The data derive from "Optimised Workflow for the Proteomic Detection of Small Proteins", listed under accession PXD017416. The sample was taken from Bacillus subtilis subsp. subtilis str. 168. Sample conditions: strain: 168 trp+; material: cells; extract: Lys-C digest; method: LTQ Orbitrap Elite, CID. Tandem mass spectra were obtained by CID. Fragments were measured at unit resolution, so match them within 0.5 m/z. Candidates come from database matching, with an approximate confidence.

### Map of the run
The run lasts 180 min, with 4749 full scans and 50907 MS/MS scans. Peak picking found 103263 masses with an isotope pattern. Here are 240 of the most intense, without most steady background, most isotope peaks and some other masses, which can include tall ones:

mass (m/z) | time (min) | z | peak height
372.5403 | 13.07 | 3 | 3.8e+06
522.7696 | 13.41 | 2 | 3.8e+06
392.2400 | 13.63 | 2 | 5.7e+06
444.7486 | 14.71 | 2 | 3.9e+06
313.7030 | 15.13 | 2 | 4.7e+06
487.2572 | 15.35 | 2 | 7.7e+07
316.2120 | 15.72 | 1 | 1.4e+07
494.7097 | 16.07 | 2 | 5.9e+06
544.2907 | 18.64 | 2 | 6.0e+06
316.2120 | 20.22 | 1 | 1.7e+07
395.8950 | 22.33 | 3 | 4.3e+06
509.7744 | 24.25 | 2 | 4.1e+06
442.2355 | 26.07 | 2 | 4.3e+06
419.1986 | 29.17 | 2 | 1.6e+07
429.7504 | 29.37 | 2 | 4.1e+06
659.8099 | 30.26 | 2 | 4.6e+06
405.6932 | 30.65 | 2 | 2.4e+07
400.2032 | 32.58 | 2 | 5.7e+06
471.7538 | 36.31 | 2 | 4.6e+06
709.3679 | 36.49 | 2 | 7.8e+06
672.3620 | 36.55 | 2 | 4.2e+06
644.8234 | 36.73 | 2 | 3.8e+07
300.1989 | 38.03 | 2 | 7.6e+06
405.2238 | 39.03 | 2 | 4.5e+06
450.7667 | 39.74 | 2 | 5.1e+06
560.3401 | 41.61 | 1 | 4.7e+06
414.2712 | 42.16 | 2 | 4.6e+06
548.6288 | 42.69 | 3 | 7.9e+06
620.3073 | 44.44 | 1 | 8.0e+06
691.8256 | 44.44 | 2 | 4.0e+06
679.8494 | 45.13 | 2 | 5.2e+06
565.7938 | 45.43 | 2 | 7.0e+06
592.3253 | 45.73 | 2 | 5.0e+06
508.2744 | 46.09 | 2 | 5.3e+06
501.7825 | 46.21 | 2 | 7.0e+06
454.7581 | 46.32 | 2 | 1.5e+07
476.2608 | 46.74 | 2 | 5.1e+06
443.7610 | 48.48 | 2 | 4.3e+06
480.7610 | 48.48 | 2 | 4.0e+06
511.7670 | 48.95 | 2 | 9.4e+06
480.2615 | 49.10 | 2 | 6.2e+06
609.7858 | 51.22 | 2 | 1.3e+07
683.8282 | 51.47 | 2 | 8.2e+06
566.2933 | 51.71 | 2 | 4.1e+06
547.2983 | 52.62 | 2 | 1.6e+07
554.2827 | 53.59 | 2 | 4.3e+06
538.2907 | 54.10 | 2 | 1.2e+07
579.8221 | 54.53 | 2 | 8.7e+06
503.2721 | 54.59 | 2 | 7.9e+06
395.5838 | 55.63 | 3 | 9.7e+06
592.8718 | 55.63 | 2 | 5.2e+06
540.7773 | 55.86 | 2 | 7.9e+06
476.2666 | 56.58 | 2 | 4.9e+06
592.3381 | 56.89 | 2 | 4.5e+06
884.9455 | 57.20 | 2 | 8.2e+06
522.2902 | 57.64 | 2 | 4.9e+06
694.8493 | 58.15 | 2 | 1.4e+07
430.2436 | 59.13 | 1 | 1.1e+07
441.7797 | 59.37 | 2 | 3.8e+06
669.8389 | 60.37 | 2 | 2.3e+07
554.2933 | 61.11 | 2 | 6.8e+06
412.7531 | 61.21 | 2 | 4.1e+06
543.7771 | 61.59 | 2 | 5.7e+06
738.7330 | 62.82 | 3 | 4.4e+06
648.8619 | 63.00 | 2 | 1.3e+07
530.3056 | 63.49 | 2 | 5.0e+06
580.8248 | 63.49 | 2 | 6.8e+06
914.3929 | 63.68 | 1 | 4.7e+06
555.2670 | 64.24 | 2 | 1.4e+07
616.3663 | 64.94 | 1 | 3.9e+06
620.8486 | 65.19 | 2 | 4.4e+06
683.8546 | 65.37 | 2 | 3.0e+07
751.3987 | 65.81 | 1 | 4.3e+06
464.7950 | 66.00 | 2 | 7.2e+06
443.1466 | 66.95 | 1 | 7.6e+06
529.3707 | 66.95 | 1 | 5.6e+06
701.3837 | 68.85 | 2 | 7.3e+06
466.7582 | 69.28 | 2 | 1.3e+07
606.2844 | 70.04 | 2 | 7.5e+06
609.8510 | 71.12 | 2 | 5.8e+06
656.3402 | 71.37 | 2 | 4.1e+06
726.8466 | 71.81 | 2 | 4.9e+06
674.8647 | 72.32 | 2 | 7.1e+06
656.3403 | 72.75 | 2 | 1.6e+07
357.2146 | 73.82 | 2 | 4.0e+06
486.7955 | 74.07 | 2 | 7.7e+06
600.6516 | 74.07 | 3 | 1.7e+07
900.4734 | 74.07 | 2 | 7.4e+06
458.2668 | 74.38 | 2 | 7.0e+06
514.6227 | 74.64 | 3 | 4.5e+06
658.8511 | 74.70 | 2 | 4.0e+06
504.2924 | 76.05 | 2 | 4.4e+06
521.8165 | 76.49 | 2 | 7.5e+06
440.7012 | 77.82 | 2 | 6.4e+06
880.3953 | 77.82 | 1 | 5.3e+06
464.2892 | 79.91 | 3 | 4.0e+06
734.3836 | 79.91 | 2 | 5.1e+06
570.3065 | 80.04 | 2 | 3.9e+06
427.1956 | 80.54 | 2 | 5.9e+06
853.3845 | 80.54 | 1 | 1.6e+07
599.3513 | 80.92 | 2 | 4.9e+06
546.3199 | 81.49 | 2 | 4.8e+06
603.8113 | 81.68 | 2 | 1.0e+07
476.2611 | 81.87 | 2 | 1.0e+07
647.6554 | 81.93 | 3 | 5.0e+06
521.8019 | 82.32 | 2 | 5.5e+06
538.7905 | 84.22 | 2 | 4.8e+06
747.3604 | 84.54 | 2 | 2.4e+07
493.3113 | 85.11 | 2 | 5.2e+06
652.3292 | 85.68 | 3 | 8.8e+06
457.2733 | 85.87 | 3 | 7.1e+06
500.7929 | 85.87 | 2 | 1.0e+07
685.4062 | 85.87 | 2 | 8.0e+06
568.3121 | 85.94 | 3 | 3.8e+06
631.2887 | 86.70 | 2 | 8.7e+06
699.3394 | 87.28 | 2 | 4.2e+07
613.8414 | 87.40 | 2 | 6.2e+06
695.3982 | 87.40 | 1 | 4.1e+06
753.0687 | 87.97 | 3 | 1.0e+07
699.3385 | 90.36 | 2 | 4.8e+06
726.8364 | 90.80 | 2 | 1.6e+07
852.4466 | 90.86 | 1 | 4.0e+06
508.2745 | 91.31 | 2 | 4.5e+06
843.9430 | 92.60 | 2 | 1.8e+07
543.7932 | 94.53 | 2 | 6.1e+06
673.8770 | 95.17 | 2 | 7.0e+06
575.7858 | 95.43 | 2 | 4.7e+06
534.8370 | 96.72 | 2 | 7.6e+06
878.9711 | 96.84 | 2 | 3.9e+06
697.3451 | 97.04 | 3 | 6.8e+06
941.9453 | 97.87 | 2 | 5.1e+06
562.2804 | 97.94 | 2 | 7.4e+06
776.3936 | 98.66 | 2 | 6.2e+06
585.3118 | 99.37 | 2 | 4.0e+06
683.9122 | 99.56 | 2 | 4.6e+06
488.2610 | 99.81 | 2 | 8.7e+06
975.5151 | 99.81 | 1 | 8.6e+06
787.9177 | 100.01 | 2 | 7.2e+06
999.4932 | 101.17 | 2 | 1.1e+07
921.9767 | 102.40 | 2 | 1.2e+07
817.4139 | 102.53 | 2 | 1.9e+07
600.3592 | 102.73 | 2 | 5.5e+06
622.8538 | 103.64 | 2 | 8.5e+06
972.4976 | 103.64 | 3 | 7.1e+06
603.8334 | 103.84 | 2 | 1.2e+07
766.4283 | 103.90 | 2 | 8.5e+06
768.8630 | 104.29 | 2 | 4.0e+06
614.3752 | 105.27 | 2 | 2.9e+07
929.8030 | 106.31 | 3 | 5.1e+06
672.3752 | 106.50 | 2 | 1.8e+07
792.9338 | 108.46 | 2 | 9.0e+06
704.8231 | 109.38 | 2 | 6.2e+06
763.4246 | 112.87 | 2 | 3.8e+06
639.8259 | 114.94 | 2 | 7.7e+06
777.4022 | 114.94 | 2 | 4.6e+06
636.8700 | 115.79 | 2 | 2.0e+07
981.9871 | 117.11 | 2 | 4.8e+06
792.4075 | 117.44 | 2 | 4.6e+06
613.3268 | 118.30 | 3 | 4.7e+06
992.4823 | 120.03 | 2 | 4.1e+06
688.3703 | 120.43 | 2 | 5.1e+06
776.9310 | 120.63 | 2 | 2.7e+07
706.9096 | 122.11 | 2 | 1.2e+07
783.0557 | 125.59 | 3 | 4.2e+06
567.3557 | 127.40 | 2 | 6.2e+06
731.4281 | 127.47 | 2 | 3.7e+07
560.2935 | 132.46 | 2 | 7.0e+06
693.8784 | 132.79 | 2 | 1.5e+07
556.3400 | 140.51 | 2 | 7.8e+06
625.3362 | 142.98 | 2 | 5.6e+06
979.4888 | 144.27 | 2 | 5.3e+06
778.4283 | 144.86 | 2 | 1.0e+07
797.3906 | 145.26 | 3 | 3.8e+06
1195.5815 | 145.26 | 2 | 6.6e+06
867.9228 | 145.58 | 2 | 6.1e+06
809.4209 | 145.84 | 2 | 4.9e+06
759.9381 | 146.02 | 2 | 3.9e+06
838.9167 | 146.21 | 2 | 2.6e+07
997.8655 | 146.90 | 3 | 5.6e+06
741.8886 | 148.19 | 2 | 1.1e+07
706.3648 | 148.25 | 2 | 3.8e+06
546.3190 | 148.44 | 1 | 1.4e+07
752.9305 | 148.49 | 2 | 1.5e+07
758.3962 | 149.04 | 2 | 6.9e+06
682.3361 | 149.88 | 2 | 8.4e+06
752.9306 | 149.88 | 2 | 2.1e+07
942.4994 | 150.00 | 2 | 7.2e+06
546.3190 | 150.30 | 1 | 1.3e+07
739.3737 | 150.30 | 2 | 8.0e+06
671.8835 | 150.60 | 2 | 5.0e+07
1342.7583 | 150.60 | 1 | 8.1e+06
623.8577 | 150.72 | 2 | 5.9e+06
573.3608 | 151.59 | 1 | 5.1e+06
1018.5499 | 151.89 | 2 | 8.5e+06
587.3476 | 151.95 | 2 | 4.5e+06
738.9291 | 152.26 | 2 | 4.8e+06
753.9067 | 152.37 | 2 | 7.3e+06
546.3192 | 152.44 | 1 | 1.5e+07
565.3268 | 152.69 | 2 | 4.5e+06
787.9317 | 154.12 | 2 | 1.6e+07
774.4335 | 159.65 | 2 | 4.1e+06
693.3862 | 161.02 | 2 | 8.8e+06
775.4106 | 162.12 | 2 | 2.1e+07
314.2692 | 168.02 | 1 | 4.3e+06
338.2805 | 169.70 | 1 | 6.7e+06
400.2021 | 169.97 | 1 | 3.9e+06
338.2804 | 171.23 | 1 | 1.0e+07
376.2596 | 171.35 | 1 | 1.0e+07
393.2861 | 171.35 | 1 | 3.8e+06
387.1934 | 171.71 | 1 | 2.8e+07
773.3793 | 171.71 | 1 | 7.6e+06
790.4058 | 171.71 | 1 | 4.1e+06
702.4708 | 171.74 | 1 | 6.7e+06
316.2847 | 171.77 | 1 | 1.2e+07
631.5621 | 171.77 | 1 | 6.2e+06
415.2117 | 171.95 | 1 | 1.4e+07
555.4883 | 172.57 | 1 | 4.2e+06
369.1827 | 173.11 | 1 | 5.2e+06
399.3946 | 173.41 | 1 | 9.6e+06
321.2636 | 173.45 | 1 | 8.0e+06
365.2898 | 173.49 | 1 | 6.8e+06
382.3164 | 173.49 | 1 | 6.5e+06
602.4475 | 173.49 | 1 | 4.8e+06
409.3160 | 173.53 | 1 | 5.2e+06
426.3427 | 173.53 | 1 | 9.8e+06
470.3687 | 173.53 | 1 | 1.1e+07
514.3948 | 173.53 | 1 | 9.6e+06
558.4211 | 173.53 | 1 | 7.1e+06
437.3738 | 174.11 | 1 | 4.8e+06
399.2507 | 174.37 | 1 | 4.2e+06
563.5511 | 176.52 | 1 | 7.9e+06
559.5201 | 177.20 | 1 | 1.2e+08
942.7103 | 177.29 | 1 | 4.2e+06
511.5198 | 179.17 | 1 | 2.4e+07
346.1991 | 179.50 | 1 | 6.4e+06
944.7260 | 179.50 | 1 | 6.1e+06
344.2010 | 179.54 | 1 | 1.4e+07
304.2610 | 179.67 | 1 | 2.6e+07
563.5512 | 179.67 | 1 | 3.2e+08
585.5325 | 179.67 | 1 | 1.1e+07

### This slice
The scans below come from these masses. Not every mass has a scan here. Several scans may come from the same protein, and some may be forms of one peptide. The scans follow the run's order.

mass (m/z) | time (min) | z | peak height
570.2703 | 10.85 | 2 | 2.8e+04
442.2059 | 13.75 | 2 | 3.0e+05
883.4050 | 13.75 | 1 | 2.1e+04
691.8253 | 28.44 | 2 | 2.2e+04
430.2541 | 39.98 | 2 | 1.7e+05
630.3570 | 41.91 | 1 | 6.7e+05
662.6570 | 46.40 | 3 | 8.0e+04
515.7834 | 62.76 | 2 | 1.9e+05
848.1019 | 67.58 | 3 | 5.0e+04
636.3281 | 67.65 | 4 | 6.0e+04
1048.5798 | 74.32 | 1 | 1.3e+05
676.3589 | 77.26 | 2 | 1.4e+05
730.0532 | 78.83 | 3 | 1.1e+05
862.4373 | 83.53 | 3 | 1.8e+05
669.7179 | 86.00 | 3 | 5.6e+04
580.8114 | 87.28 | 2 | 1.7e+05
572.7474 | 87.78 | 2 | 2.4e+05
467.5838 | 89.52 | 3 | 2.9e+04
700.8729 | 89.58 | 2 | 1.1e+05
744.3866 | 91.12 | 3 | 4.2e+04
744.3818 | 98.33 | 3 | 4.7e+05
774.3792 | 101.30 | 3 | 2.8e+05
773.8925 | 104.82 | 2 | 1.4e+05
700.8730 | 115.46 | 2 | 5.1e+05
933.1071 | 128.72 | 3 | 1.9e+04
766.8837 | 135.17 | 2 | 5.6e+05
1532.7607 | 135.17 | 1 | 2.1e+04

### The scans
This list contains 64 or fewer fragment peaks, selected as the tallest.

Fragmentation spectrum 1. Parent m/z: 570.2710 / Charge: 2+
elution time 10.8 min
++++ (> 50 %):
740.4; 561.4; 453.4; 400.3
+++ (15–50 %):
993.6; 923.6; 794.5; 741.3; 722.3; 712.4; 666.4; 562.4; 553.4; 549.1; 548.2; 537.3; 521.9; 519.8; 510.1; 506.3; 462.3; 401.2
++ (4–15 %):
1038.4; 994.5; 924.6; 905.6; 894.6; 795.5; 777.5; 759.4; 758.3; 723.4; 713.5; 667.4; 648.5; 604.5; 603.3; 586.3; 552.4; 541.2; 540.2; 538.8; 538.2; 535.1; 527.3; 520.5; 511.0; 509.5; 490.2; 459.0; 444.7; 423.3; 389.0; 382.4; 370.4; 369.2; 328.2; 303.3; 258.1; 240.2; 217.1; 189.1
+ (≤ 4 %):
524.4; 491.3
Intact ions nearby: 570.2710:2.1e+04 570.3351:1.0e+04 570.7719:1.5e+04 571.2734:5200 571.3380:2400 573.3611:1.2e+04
Assigned peaks: a(2) = 189.1, b(2) = 217.1, y(3) = 303.3, b(3)-H2O = 328.2, y(4)-H2O = 382.4, y(7)-H2O^2 = 389.0, y(4) = 400.3, y(4) 13C = 401.2, y(8)-H2O^2 = 453.4, y(8)^2 = 462.3, y(9)^2 = 519.8, y(5) = 537.3, y(5) 13C = 538.2, parent-H2O^2 = 561.4, b(5)-NH3 = 586.3, b(5) = 603.3, y(6)-H2O = 648.5, y(6) = 666.4, y(6) 13C = 667.4, b(6)-H2O = 722.3, b(6) = 740.4, b(6) 13C = 741.3, y(7)-NH3 = 777.5, y(7) = 794.5, y(7) 13C = 795.5, b(8) = 894.6, y(8) = 923.6, y(8) 13C = 924.6, b(9) = 993.6, b(9) 13C = 994.5, y(9) = 1038.4
Top candidate: TDEQEHPGVK [99%]
From: Sulfate adenylyltransferase (sat, O34764)

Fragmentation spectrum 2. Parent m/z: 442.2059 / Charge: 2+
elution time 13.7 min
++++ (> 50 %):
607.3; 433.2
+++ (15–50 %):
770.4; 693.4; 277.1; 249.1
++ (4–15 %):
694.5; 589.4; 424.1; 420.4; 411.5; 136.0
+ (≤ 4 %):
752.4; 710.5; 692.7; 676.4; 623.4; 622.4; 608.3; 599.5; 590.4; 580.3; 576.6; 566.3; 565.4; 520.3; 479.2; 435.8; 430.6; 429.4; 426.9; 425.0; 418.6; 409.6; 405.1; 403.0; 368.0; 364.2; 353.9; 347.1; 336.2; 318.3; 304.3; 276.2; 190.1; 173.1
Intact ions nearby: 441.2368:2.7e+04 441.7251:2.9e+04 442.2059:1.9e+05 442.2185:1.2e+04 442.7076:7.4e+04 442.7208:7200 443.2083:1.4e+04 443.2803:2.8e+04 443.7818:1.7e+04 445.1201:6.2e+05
Assigned peaks: immonium Y = 136.0, a(2) = 249.1, y(2) = 276.2, b(2) = 277.1, y(5)^2 = 304.3, b(3)-NH3 = 347.1, parent-H2O^2 = 433.2, y(4) = 520.3, y(5)-H2O = 589.4, y(5)-H2O 13C = 590.4, y(5) = 607.3, b(5) = 608.3, y(6) = 770.4
Top candidate: IYSDEEK [99%]
From: DNA-directed RNA polymerase subunit alpha (rpoA, P20429)

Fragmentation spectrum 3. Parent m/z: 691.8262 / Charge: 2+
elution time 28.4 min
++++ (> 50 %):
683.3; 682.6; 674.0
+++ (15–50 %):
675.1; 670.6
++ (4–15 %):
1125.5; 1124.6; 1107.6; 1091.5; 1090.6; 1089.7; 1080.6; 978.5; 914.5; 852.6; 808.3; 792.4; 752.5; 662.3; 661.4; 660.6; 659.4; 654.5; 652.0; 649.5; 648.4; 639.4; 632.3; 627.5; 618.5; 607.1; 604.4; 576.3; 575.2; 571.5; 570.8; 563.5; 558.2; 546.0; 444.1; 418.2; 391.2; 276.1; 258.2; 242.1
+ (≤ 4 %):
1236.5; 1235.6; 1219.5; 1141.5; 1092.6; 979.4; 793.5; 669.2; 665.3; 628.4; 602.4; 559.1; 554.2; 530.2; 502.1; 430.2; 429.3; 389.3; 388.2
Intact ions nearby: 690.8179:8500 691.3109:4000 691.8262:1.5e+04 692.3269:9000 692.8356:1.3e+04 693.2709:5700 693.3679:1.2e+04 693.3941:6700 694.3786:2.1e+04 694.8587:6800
Assigned peaks: none
Top candidate: not identified

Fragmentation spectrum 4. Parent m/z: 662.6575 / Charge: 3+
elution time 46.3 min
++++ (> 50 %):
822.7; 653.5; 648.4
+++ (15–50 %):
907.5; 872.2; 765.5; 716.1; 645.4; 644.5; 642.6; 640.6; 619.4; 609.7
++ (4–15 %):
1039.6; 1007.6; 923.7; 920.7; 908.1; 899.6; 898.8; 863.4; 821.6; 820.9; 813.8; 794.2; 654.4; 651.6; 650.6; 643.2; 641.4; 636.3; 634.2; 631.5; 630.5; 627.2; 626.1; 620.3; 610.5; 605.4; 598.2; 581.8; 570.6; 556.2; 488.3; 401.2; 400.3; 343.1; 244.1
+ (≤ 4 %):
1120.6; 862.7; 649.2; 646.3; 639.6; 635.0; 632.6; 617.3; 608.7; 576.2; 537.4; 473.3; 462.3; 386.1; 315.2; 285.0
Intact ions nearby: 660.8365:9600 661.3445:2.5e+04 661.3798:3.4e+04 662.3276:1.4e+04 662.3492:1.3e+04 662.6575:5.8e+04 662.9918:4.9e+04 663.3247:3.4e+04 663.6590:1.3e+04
Compared with scan 1, this peptide measures about 846.42 Da heavier. Shared peaks include that scan's y(4), y(5) and y(8)^2.
Assigned peaks: b(2) = 244.1, a(3) = 315.2, b(3) = 343.1, y(4) = 400.3, y(8)^2 = 462.3, y(5) = 537.4, b(5) = 556.2, y(15)^3 = 581.8, y(16)^3 = 605.4, y(12)^2 = 716.1, y(13)^2 = 765.5, b(13)^2 or y(7) = 794.2, y(14)-H2O^2 or y(14)-NH3^2 = 813.8, y(14)^2 = 822.7, y(15)^2 = 872.2, y(16)-H2O^2 or y(16)-NH3^2 = 898.8, y(16)^2 = 907.5
Top candidate: [Carbamyl]-EAVNVYKTDEQEHPGVK [85%]
From: Sulfate adenylyltransferase (sat, O34764)

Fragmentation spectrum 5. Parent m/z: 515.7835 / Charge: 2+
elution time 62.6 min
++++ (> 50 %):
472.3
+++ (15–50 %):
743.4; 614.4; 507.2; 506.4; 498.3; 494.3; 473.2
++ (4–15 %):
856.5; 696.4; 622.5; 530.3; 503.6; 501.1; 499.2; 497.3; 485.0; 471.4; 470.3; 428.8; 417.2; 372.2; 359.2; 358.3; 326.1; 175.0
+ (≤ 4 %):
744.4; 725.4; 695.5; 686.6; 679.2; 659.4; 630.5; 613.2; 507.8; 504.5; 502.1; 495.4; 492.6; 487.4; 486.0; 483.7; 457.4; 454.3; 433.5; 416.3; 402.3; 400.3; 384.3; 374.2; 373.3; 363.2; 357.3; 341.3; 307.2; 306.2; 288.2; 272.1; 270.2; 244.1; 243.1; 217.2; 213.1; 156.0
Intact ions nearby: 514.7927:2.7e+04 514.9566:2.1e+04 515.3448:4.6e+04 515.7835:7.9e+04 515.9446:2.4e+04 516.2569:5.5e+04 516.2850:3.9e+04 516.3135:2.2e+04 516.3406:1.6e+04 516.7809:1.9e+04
Assigned peaks: b(1) = 175.0, y(2) = 244.1, b(2)-H2O = 270.2, b(2) = 288.2, y(3) = 372.2, y(3) 13C = 373.3, b(3) = 417.2, y(7)^2 = 428.8, y(4) = 501.1, y(4) 13C = 502.1, b(4) = 530.3, y(5) = 614.4, b(5) = 659.4, y(6)-H2O = 725.4, y(6) = 743.4, y(6) 13C = 744.4, y(7) = 856.5
Top candidate: [Carbamyl]-MIEIEKPK [85%]
From: DNA-directed RNA polymerase subunit alpha (rpoA, P20429)

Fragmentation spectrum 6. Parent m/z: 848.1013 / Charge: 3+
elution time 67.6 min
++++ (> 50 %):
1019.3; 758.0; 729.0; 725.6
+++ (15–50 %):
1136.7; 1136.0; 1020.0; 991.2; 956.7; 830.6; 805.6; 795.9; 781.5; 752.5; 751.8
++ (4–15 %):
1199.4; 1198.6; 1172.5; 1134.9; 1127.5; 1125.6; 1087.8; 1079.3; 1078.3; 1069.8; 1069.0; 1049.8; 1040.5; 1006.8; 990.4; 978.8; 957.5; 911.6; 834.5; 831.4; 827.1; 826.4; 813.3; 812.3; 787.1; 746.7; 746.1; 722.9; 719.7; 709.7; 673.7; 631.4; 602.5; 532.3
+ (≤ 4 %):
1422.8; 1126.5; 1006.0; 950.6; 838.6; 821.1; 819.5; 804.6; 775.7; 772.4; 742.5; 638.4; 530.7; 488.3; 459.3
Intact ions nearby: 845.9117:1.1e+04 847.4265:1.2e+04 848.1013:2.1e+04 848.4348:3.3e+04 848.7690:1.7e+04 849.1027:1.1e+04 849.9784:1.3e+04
Assigned peaks: b(5)-H2O = 488.3, y(5) = 532.3, y(6) = 631.4, b(14)^2 = 709.7, y(20)^3 = 725.6, y(21)^3 = 758.0, y(22)^3 = 781.5, y(14)^2 = 805.6, b(9) = 834.5, y(16)^2 = 911.6, b(18)^2 = 956.7, y(18)^2 = 990.4, b(19)^2 = 1006.0, y(19)^2 = 1019.3, b(20)^2 = 1049.8, b(21)^2 = 1078.3, y(20)^2 = 1087.8, y(10) or b(22)-H2O^2 = 1125.6, b(22)^2 = 1134.9, y(21)^2 = 1136.0, b(23)^2 = 1198.6
Top candidate: SLAPHGGTLVNRVDESYDVSGIQK [99%]
From: Sulfate adenylyltransferase (sat, O34764)

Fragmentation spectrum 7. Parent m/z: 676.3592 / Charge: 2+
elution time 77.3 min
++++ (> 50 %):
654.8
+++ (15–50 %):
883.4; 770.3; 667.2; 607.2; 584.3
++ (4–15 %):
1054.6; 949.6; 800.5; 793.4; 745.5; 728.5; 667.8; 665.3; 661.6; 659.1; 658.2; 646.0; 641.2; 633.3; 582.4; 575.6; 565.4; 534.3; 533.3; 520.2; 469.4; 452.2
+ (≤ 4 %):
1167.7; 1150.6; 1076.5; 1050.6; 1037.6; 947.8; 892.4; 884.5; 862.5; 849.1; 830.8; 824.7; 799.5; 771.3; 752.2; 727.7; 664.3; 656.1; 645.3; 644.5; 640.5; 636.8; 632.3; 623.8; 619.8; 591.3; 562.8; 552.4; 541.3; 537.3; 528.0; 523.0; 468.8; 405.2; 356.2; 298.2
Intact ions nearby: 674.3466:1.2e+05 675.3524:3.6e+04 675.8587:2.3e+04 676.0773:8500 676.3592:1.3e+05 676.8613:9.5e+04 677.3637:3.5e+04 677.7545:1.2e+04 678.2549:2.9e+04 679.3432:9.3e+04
Against scan 2, this peptide measures about 468.31 Da heavier. The peaks in common include scan 2's y(4), y(5) and y(6). Moved by the same mass: scan 2's b(2) to 745.5 (b(6) here), b(5) to 1076.5 (b(9) here).
Assigned peaks: b(3) = 298.2, y(3) = 405.2, b(4)-NH3 = 452.2, b(4) = 469.4, y(4) = 520.2, b(5)-NH3 = 565.4, b(5) = 582.4, y(9)^2 = 584.3, y(5) = 607.2, y(10)^2 = 619.8, parent-H2O^2 = 667.2, b(6) = 745.5, y(6)-H2O = 752.2, y(6) = 770.3, y(6) 13C = 771.3, y(7) = 883.4, y(7) 13C = 884.5, y(8) = 1054.6, b(9) = 1076.5, y(9)-NH3 = 1150.6, y(9) = 1167.7
Top candidate: LALK[Carbamyl]IYSDEEK [90%]
From: DNA-directed RNA polymerase subunit alpha (rpoA, P20429)

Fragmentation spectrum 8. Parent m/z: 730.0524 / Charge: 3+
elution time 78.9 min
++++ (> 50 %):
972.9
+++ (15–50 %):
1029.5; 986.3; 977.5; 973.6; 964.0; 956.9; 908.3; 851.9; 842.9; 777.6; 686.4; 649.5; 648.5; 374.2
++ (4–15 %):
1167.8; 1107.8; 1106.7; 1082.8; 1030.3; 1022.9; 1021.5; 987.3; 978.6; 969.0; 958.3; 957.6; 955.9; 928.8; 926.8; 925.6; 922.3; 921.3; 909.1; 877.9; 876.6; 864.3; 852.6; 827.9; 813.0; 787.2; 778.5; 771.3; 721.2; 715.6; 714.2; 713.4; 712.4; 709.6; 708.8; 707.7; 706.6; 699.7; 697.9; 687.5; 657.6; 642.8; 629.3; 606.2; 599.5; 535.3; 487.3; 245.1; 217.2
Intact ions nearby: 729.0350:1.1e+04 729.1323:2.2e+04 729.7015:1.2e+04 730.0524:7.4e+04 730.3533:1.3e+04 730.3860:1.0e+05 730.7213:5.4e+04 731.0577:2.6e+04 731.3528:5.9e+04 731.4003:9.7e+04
Assigned peaks: a(2) = 217.2, b(2) = 245.1, b(3) = 374.2, b(4) = 487.3, y(5) = 535.3, y(6) = 648.5, y(6) 13C = 649.5, b(12)^2 = 706.6, b(13)^2 = 771.3, y(7) = 777.6, y(7) 13C = 778.5, y(14)^2 = 787.2, b(14)^2 = 827.9, y(15)^2 = 851.9, y(8) = 876.6, y(16)^2 = 908.3, b(16)^2 = 928.8, y(17)^2 = 972.9, y(9) or b(17)-H2O^2 = 977.5, b(17)^2 = 986.3, y(18)^2 = 1029.5, b(9) = 1082.8, y(10) = 1106.7, y(10) 13C = 1107.8
Top candidate: MIEIEKPKIETVEISDDAK [99%]
From: DNA-directed RNA polymerase subunit alpha (rpoA, P20429)

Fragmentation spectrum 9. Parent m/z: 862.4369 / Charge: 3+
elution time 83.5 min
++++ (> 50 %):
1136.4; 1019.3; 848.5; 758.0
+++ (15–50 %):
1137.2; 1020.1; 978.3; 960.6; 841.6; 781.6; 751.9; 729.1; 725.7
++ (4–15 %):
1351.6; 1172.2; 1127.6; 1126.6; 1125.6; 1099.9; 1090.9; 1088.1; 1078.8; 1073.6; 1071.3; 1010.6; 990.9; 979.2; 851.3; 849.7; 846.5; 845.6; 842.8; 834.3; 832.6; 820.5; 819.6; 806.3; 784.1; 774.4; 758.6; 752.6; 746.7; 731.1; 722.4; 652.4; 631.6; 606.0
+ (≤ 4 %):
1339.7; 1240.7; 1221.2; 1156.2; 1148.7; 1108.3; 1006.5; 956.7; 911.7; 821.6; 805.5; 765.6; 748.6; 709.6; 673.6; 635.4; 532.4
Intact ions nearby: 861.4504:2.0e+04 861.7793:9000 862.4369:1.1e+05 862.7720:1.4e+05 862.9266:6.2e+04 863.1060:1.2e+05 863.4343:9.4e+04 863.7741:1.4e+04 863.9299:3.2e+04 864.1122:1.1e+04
Against scan 6, this peptide measures about 43.01 Da heavier. Recurring here: that scan's y(5), y(6), y(14)^2, y(19)^2, y(20)^3, y(21)^2, y(21)^3 and y(22)^3. Shifted by that mass, divided by the ion's charge: scan 6's b(14)^2 to 731.1, b(18)^2 to 978.3, b(21)^2 to 1099.9, b(22)^2 to 1156.2.
Assigned peaks: y(5) = 532.4, y(6) = 631.6, y(20)^3 = 725.7, b(14)^2 = 731.1, y(13)^2 = 748.6, y(21)^3 = 758.0, y(22)^3 = 781.6, y(14)^2 = 805.5, b(18)^2 = 978.3, y(18)^2 = 990.9, y(19)^2 = 1019.3, b(11)-NH3 = 1073.6, b(21)^2 = 1099.9, y(10) = 1125.6, y(10) 13C = 1126.6, y(21)^2 = 1136.4, b(22)^2 = 1156.2, y(11) = 1240.7, y(12) = 1339.7
Top candidate: [Carbamyl]-SLAPHGGTLVNRVDESYDVSGIQK [80%]
From: Sulfate adenylyltransferase (sat, O34764), if the peptide is right

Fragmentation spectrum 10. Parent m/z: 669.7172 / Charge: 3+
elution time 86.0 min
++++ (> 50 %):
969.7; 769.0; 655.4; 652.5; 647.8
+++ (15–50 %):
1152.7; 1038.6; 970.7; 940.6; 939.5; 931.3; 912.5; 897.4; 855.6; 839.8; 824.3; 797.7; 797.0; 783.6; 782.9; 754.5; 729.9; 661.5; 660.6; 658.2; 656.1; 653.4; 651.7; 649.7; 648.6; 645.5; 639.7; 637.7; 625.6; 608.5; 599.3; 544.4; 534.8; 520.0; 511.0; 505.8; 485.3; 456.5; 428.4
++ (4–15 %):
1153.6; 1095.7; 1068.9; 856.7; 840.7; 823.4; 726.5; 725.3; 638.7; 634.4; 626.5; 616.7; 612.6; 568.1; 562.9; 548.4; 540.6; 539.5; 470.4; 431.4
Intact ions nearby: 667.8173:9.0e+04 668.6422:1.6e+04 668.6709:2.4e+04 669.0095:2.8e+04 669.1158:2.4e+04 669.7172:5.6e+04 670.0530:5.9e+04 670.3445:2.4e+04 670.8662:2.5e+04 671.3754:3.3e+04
Assigned peaks: y(7)^2 = 428.4, y(3) = 431.4, b(8)^2 = 470.4, y(9)^2 = 485.3, b(9)-H2O^2 = 511.0, b(9)^2 = 520.0, y(10)^2 = 534.8, y(4) = 544.4, b(10)^2 = 548.4, b(12)^2 = 625.6, y(5) = 645.5, y(7) = 855.6, y(7) 13C = 856.7, y(8) = 912.5, b(17)^2 = 931.3, b(8) = 939.5, b(8) 13C = 940.6, y(9) = 969.7, y(9) 13C = 970.7, b(9) = 1038.6, b(10) = 1095.7, b(11) = 1152.7, b(11) 13C = 1153.6
Top candidate: LFSRGNTYVGGPITLIK[Carbamyl]K [85%]
From: Sulfate adenylyltransferase (sat, O34764)

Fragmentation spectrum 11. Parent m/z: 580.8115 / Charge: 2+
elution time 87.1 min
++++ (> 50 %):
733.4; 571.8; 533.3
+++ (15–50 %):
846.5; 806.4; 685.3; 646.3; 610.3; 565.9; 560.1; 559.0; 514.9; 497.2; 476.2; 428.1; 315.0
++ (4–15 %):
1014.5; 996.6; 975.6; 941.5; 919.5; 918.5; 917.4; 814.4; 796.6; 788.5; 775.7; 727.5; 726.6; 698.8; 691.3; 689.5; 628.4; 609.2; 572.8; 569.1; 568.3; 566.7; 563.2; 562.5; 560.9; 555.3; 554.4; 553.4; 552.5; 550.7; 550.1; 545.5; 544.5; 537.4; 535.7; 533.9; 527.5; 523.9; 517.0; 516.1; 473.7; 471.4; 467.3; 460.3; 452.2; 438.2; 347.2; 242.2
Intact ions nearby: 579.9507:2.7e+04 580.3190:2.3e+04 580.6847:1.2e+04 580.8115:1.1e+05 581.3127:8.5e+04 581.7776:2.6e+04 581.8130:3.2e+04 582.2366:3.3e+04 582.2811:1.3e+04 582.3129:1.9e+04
Assigned peaks: b(3) = 315.0, y(3) = 347.2, b(4) = 428.1, y(4) = 476.2, b(5)-H2O = 497.2, y(10)-H2O^2 = 514.9, y(10)^2 = 523.9, y(5) = 533.3, parent-H2O^2 = 571.8, b(6)-H2O = 610.3, y(6) = 646.3, b(7) = 685.3, y(7) = 733.4, b(8) = 814.4, y(8) = 846.5, y(9) = 975.6, b(10) = 1014.5
Top candidate: [Carbamyl]-AAELSLGETVK [85%]
From: Sulfate adenylyltransferase (sat, O34764)

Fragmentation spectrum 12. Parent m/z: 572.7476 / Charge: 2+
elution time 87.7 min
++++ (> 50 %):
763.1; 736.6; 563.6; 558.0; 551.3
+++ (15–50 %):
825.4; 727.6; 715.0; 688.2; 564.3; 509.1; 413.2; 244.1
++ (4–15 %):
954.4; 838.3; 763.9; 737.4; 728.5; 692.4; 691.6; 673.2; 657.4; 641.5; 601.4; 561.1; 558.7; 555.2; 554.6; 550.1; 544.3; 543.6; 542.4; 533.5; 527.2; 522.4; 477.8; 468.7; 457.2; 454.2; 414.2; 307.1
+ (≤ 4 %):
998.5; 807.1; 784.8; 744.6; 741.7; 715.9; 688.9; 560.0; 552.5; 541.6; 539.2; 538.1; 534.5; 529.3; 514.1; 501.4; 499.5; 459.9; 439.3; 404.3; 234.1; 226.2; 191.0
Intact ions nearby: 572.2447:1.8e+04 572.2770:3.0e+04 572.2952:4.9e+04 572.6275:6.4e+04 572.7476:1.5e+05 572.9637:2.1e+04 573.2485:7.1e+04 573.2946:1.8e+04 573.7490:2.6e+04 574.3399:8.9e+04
Assigned peaks: b(1) = 191.0, y(2) = 307.1, y(6)^2 = 413.2, b(3)-H2O = 439.3, y(3) = 454.2, b(3) = 457.2, y(7)-H2O^2 = 468.7, b(4) = 544.3, parent-H2O^2 = 563.6, y(4) = 601.4, b(5)-H2O = 673.2, y(5) = 688.2, y(6) = 825.4, b(6) = 838.3, y(7) = 954.4, b(7) = 998.5
Top candidate: [Carbamyl]-FEHSFFC[Carbamidomethyl]K [80%]
From: Sulfate adenylyltransferase (sat, O34764), if the peptide is right

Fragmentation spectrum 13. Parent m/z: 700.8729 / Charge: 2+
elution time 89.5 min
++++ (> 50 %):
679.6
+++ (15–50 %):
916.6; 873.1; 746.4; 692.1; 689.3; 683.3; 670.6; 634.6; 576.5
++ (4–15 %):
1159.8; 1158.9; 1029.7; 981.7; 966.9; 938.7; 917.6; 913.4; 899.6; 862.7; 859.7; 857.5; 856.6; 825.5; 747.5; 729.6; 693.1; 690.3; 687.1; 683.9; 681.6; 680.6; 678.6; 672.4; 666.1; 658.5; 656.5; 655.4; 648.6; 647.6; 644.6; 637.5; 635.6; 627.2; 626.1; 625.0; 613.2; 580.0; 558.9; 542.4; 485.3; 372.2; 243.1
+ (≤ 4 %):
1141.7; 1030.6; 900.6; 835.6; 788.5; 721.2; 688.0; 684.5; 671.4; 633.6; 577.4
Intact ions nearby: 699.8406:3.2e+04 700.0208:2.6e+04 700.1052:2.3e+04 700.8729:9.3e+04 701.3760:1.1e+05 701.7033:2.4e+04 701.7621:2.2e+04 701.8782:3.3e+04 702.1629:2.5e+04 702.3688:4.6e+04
Assigned peaks: b(2) = 243.1, b(3) = 372.2, b(4) = 485.3, b(5) = 542.4, y(4) = 576.5, y(4) 13C = 577.4, y(10)^2 = 580.0, b(11)^2 = 634.6, b(6)-H2O = 637.5, b(6) = 655.4, b(6) 13C = 656.5, y(5)-NH3 = 672.4, y(5) = 689.3, y(5) 13C = 690.3, parent-H2O^2 = 692.1, y(6) = 746.4, y(6) 13C = 747.5, b(8) = 825.5, y(7) = 859.7, y(8)-NH3 = 899.6, y(8)-NH3 13C = 900.6, y(8) = 916.6, y(8) 13C = 917.6, b(9) = 981.7, y(9) = 1029.7, y(9) 13C = 1030.6
Top candidate: LEELGLGLRK[Carbamyl]DD [90%]
From: DNA-directed RNA polymerase subunit alpha (rpoA, P20429)

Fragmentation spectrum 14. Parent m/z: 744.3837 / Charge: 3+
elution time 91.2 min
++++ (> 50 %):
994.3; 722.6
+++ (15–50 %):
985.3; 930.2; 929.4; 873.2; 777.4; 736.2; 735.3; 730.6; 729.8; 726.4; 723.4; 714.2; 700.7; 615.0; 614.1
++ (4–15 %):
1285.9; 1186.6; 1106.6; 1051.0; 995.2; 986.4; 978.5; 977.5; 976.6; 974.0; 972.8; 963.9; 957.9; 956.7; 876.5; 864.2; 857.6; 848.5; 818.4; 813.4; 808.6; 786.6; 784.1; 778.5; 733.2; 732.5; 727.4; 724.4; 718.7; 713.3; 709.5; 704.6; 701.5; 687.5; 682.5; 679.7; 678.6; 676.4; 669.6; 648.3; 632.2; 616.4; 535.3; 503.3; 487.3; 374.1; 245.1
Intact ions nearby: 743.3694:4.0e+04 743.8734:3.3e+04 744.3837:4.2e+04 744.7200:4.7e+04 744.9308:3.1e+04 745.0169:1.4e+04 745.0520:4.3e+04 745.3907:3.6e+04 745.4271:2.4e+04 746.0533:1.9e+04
Against scan 8, this peptide measures about 42.99 Da heavier. Shared peaks include that scan's b(2), b(3), b(4), y(5), y(6), y(7), y(8) and y(10). Shifted by that mass, divided by the ion's charge: scan 8's y(14)^2 to 808.6, y(15)^2 to 873.2, y(16)^2 to 929.4, y(17)^2 to 994.3, y(18)^2 to 1051.0.
Assigned peaks: b(2) = 245.1, b(3) = 374.1, b(4) = 487.3, y(5) = 535.3, b(5) = 616.4, y(6) = 648.3, b(11)-H2O^2 = 669.6, b(11)^2 = 678.6, y(13)^2 = 722.6, y(7) = 777.4, y(7) 13C = 778.5, y(14)^2 = 808.6, y(15)^2 = 873.2, y(8) = 876.5, y(16)^2 = 929.4, y(9) = 977.5, y(9) 13C = 978.5, y(17)-H2O^2 = 985.3, y(17)^2 = 994.3, y(18)^2 = 1051.0, y(10) = 1106.6
Top candidate: MIEIEK[Carbamyl]PKIETVEISDDAK [75%]; alternatively MIEIEKPK[Carbamyl]IETVEISDDAK [15%]
Too few site-determining ions to place the modification firmly.
From: DNA-directed RNA polymerase subunit alpha (rpoA, P20429)

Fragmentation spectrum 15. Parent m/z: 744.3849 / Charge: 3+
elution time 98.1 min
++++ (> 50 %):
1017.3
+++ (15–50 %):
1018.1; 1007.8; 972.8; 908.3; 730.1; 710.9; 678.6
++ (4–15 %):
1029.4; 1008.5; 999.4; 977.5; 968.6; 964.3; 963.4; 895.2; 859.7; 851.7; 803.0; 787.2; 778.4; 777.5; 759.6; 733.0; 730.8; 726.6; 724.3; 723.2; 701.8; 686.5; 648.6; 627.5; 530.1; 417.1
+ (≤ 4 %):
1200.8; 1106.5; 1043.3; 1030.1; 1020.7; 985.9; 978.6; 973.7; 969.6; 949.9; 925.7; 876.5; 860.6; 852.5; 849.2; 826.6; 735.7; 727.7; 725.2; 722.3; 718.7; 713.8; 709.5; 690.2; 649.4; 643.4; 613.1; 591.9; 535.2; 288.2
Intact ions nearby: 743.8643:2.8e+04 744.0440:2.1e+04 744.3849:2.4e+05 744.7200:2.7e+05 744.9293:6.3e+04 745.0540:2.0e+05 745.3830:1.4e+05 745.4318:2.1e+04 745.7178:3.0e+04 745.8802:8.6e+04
Compared with scan 8, this peptide measures about 43.00 Da heavier. Recurring here: that scan's y(7), y(8), y(10), y(14)^2, y(15)^2, y(16)^2, y(17)^2 and y(18)^2. Moved by the same mass, divided by the ion's charge: that scan's b(2) to 288.2, b(3) to 417.1, b(14)^2 to 849.2, b(17)^2 to 1007.8.
Assigned peaks: b(2) = 288.2, b(3) = 417.1, y(5) = 535.2, y(6) or y(17)^3 = 648.6, b(11)^2 = 678.6, y(13)^2 = 723.2, y(7) = 777.5, y(7) 13C = 778.4, y(14)^2 = 787.2, b(14)^2 = 849.2, y(15)^2 = 851.7, y(8) = 876.5, y(16)^2 = 908.3, y(17)^2 = 972.8, y(9) = 977.5, y(9) 13C = 978.6, b(17)^2 = 1007.8, y(18)^2 = 1029.4, y(10) = 1106.5
Top candidate: [Carbamyl]-MIEIEKPKIETVEISDDAK [85%]
From: DNA-directed RNA polymerase subunit alpha (rpoA, P20429)

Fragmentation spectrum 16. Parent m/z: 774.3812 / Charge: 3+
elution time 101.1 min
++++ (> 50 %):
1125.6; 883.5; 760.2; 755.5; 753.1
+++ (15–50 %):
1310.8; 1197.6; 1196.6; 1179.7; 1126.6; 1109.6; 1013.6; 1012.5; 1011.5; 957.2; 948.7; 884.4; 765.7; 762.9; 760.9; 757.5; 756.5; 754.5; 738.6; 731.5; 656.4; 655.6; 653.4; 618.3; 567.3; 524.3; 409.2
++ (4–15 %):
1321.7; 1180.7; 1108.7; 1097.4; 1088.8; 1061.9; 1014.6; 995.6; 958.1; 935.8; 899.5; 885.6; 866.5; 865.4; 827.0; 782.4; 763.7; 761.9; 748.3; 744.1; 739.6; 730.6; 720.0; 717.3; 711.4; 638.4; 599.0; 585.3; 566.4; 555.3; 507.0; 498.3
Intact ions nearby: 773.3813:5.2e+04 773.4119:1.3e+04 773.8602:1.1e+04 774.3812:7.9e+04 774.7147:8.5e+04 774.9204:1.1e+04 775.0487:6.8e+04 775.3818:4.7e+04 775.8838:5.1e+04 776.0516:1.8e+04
Assigned peaks: y(3) = 409.2, b(9)^2 = 507.0, y(4) = 524.3, b(5) = 555.3, y(10)^2 or b(11)^2 = 599.0, b(6)-H2O or b(17)^3 = 638.4, y(5) = 653.4, y(11)^2 = 655.6, b(6) = 656.4, y(12)^2 or b(13)^2 = 720.0, b(7) = 755.5, y(6) = 782.4, y(7)-H2O or b(8)-H2O = 865.4, y(7) or b(8) = 883.5, b(16)^2 = 899.5, b(17)^2 = 957.2, y(8) = 1011.5, b(9) = 1012.5, b(9) 13C = 1013.6, y(19)^2 = 1061.9, y(9) or b(10) = 1125.6, y(10) = 1196.6, y(10) 13C = 1197.6, b(12) = 1310.8
Top candidate: [Carbamyl]-RAGINTVQELANKTEEDMMK [75%]
From: DNA-directed RNA polymerase subunit alpha (rpoA, P20429), if the peptide is right

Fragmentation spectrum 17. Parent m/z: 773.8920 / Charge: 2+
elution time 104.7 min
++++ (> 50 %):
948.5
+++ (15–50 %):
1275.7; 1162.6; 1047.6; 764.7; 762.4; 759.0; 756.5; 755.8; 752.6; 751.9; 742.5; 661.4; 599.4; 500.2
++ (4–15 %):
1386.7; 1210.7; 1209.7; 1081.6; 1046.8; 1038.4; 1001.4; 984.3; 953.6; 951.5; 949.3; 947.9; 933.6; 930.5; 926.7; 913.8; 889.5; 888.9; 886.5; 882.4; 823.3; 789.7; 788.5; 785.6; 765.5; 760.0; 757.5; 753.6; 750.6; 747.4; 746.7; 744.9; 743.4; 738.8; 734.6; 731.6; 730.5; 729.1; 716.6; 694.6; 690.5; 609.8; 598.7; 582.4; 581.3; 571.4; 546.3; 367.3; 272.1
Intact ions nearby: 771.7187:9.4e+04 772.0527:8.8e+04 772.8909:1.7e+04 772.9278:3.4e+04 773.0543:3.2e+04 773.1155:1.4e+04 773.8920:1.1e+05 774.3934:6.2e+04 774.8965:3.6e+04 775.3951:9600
Assigned peaks: b(2) = 272.1, b(3)-H2O = 367.3, b(4) = 500.2, y(6) = 546.3, a(5) = 571.4, b(5)-H2O = 581.3, b(5) = 599.4, y(7) = 661.4, y(8) = 762.4, parent-H2O^2 = 764.7, b(6) = 785.6, b(7) = 886.5, y(9)-H2O = 930.5, y(9) = 948.5, b(8) = 1001.4, y(10) = 1047.6, y(11) = 1162.6, y(12) = 1275.7
Top candidate: [Carbamidomethyl]-LTLDVWTDGSTGPK [65%]
From: DNA-directed RNA polymerase subunit alpha (rpoA, P20429), if the peptide is right

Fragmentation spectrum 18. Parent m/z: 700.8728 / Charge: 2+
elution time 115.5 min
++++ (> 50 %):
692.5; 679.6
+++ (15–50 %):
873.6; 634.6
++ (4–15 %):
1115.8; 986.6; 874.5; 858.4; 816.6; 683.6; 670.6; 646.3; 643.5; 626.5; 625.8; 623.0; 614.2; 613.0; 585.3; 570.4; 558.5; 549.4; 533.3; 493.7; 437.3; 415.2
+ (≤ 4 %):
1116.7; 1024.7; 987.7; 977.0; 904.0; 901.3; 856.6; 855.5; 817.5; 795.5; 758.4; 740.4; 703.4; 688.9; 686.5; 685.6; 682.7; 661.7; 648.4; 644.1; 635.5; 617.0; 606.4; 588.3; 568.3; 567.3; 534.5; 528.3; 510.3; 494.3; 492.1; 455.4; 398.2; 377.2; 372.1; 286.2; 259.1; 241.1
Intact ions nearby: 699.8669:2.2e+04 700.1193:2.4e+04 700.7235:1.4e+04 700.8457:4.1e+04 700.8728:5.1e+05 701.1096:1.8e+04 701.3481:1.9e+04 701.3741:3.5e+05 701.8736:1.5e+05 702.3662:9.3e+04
Assigned peaks: b(2) = 286.2, y(3) = 377.2, b(3) = 415.2, b(4)-H2O = 510.3, b(4) = 528.3, y(4) = 533.3, y(10)^2 = 558.5, b(5)-H2O = 567.3, b(5) = 585.3, y(11)^2 = 623.0, b(11)^2 = 634.6, y(5) = 646.3, y(6)-NH3 = 686.5, y(6) = 703.4, y(7) = 816.6, y(7) 13C = 817.5, y(8)-H2O = 855.5, y(8)-NH3 = 856.6, y(8) = 873.6, y(8) 13C = 874.5, y(9) = 986.6, y(9) 13C = 987.7, b(9) = 1024.7, y(10) = 1115.8, y(10) 13C = 1116.7
Top candidate: [Carbamyl]-LEELGLGLRKDD [85%]
From: DNA-directed RNA polymerase subunit alpha (rpoA, P20429)

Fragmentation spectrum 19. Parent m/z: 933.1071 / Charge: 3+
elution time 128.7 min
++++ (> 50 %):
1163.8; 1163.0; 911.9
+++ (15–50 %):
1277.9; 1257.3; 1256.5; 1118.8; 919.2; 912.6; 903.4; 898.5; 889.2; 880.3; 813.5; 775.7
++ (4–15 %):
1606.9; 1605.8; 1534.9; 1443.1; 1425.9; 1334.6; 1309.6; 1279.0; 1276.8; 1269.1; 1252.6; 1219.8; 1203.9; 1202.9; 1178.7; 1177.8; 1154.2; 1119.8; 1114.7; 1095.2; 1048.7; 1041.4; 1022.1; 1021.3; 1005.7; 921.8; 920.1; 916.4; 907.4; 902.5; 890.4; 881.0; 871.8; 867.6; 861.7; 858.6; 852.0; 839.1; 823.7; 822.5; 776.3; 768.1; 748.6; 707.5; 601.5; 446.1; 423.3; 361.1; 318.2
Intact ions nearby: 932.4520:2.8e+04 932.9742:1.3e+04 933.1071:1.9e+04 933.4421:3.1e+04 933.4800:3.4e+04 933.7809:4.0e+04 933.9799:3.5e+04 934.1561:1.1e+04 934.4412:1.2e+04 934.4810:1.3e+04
Assigned peaks: b(3) = 361.1, a(4) = 446.1, y(5) = 707.5, y(19)^3 = 775.7, y(6) = 822.5, y(16)^2 = 1021.3, y(8) = 1048.7, y(19)^2 = 1163.0, y(21)^2 = 1276.8, b(21)^2 = 1277.9, y(22)^2 = 1334.6
Top candidate: [Carbamyl]-SDDIPADVRMESYQVLLDHYYPK [30%]
From: Sulfate adenylyltransferase (sat, O34764), if the peptide is right

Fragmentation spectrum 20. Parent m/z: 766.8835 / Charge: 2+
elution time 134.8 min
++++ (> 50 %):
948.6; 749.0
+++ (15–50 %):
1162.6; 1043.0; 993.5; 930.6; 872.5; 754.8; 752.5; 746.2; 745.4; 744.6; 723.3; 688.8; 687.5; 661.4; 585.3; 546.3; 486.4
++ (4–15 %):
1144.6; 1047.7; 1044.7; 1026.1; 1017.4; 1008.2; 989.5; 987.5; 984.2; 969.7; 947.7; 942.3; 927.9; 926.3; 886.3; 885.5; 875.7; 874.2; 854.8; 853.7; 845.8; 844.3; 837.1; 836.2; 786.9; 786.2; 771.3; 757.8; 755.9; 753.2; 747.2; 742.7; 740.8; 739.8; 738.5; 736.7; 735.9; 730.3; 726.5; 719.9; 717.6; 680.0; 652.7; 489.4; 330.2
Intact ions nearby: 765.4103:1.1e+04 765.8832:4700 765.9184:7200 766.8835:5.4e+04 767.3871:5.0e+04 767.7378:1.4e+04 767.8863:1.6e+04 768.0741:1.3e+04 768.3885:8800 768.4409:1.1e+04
Assigned peaks: b(4) = 486.4, y(5) = 489.4, y(6) = 546.3, b(5) = 585.3, y(7) = 661.4, y(8)-NH3 = 745.4, b(6) = 771.3, b(7) = 872.5, y(9) = 948.6, b(8) = 987.5, b(9) = 1044.7, y(10) = 1047.7, y(11) = 1162.6
Top candidate: [Carbamyl]-LTLDVWTDGSTGPK [90%]
From: DNA-directed RNA polymerase subunit alpha (rpoA, P20429)

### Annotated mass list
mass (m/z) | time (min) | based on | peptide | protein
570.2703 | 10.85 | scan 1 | TDEQEHPGVK | sat
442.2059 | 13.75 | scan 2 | IYSDEEK | rpoA
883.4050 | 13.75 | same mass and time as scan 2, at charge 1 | IYSDEEK | rpoA
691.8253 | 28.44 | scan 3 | unassigned | -
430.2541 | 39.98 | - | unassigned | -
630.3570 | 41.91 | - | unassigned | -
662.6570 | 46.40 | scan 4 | [Carbamyl]-EAVNVYKTDEQEHPGVK | sat
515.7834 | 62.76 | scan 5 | [Carbamyl]-MIEIEKPK | rpoA
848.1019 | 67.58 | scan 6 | SLAPHGGTLVNRVDESYDVSGIQK | sat
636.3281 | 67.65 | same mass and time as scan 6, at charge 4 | SLAPHGGTLVNRVDESYDVSGIQK | sat
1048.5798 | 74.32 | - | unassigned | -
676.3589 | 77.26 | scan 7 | LALK[Carbamyl]IYSDEEK | rpoA
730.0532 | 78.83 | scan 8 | MIEIEKPKIETVEISDDAK | rpoA
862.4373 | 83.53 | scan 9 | [Carbamyl]-SLAPHGGTLVNRVDESYDVSGIQK (uncertain) | sat, if the peptide is right
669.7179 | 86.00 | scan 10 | LFSRGNTYVGGPITLIK[Carbamyl]K | sat
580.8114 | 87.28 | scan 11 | [Carbamyl]-AAELSLGETVK | sat
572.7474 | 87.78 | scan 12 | [Carbamyl]-FEHSFFC[Carbamidomethyl]K (uncertain) | sat, if the peptide is right
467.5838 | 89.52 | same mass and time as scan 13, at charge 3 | LEELGLGLRK[Carbamyl]DD | rpoA
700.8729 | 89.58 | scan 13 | LEELGLGLRK[Carbamyl]DD | rpoA
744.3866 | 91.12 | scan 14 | MIEIEK[Carbamyl]PKIETVEISDDAK (site uncertain) | rpoA
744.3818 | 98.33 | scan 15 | [Carbamyl]-MIEIEKPKIETVEISDDAK | rpoA
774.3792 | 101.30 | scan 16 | [Carbamyl]-RAGINTVQELANKTEEDMMK (uncertain) | rpoA, if the peptide is right
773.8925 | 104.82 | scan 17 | [Carbamidomethyl]-LTLDVWTDGSTGPK (uncertain) | rpoA, if the peptide is right
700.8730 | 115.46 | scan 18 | [Carbamyl]-LEELGLGLRKDD | rpoA
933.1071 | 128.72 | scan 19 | [Carbamyl]-SDDIPADVRMESYQVLLDHYYPK (only a guess) | sat, if the peptide is right
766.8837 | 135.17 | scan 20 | [Carbamyl]-LTLDVWTDGSTGPK | rpoA
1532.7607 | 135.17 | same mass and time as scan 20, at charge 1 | [Carbamyl]-LTLDVWTDGSTGPK | rpoA

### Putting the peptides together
- Scans 1, 4, 6, 10 and 11: 5 peptides of Sulfate adenylyltransferase (sat, O34764). These scans cover residues 2-25, 85-95, 119-135 and 137-154 of its 382 residues. Scans 9, 12 and 19 may belong here too.
- Scans 2, 5, 7, 8, 13, 14, 15, 18 and 20: 6 peptides of DNA-directed RNA polymerase subunit alpha (rpoA, P20429). These scans cover residues 1-19, 85-95, 194-207 and 303-314 of its 314 residues. Scans 16 and 17 may belong here too.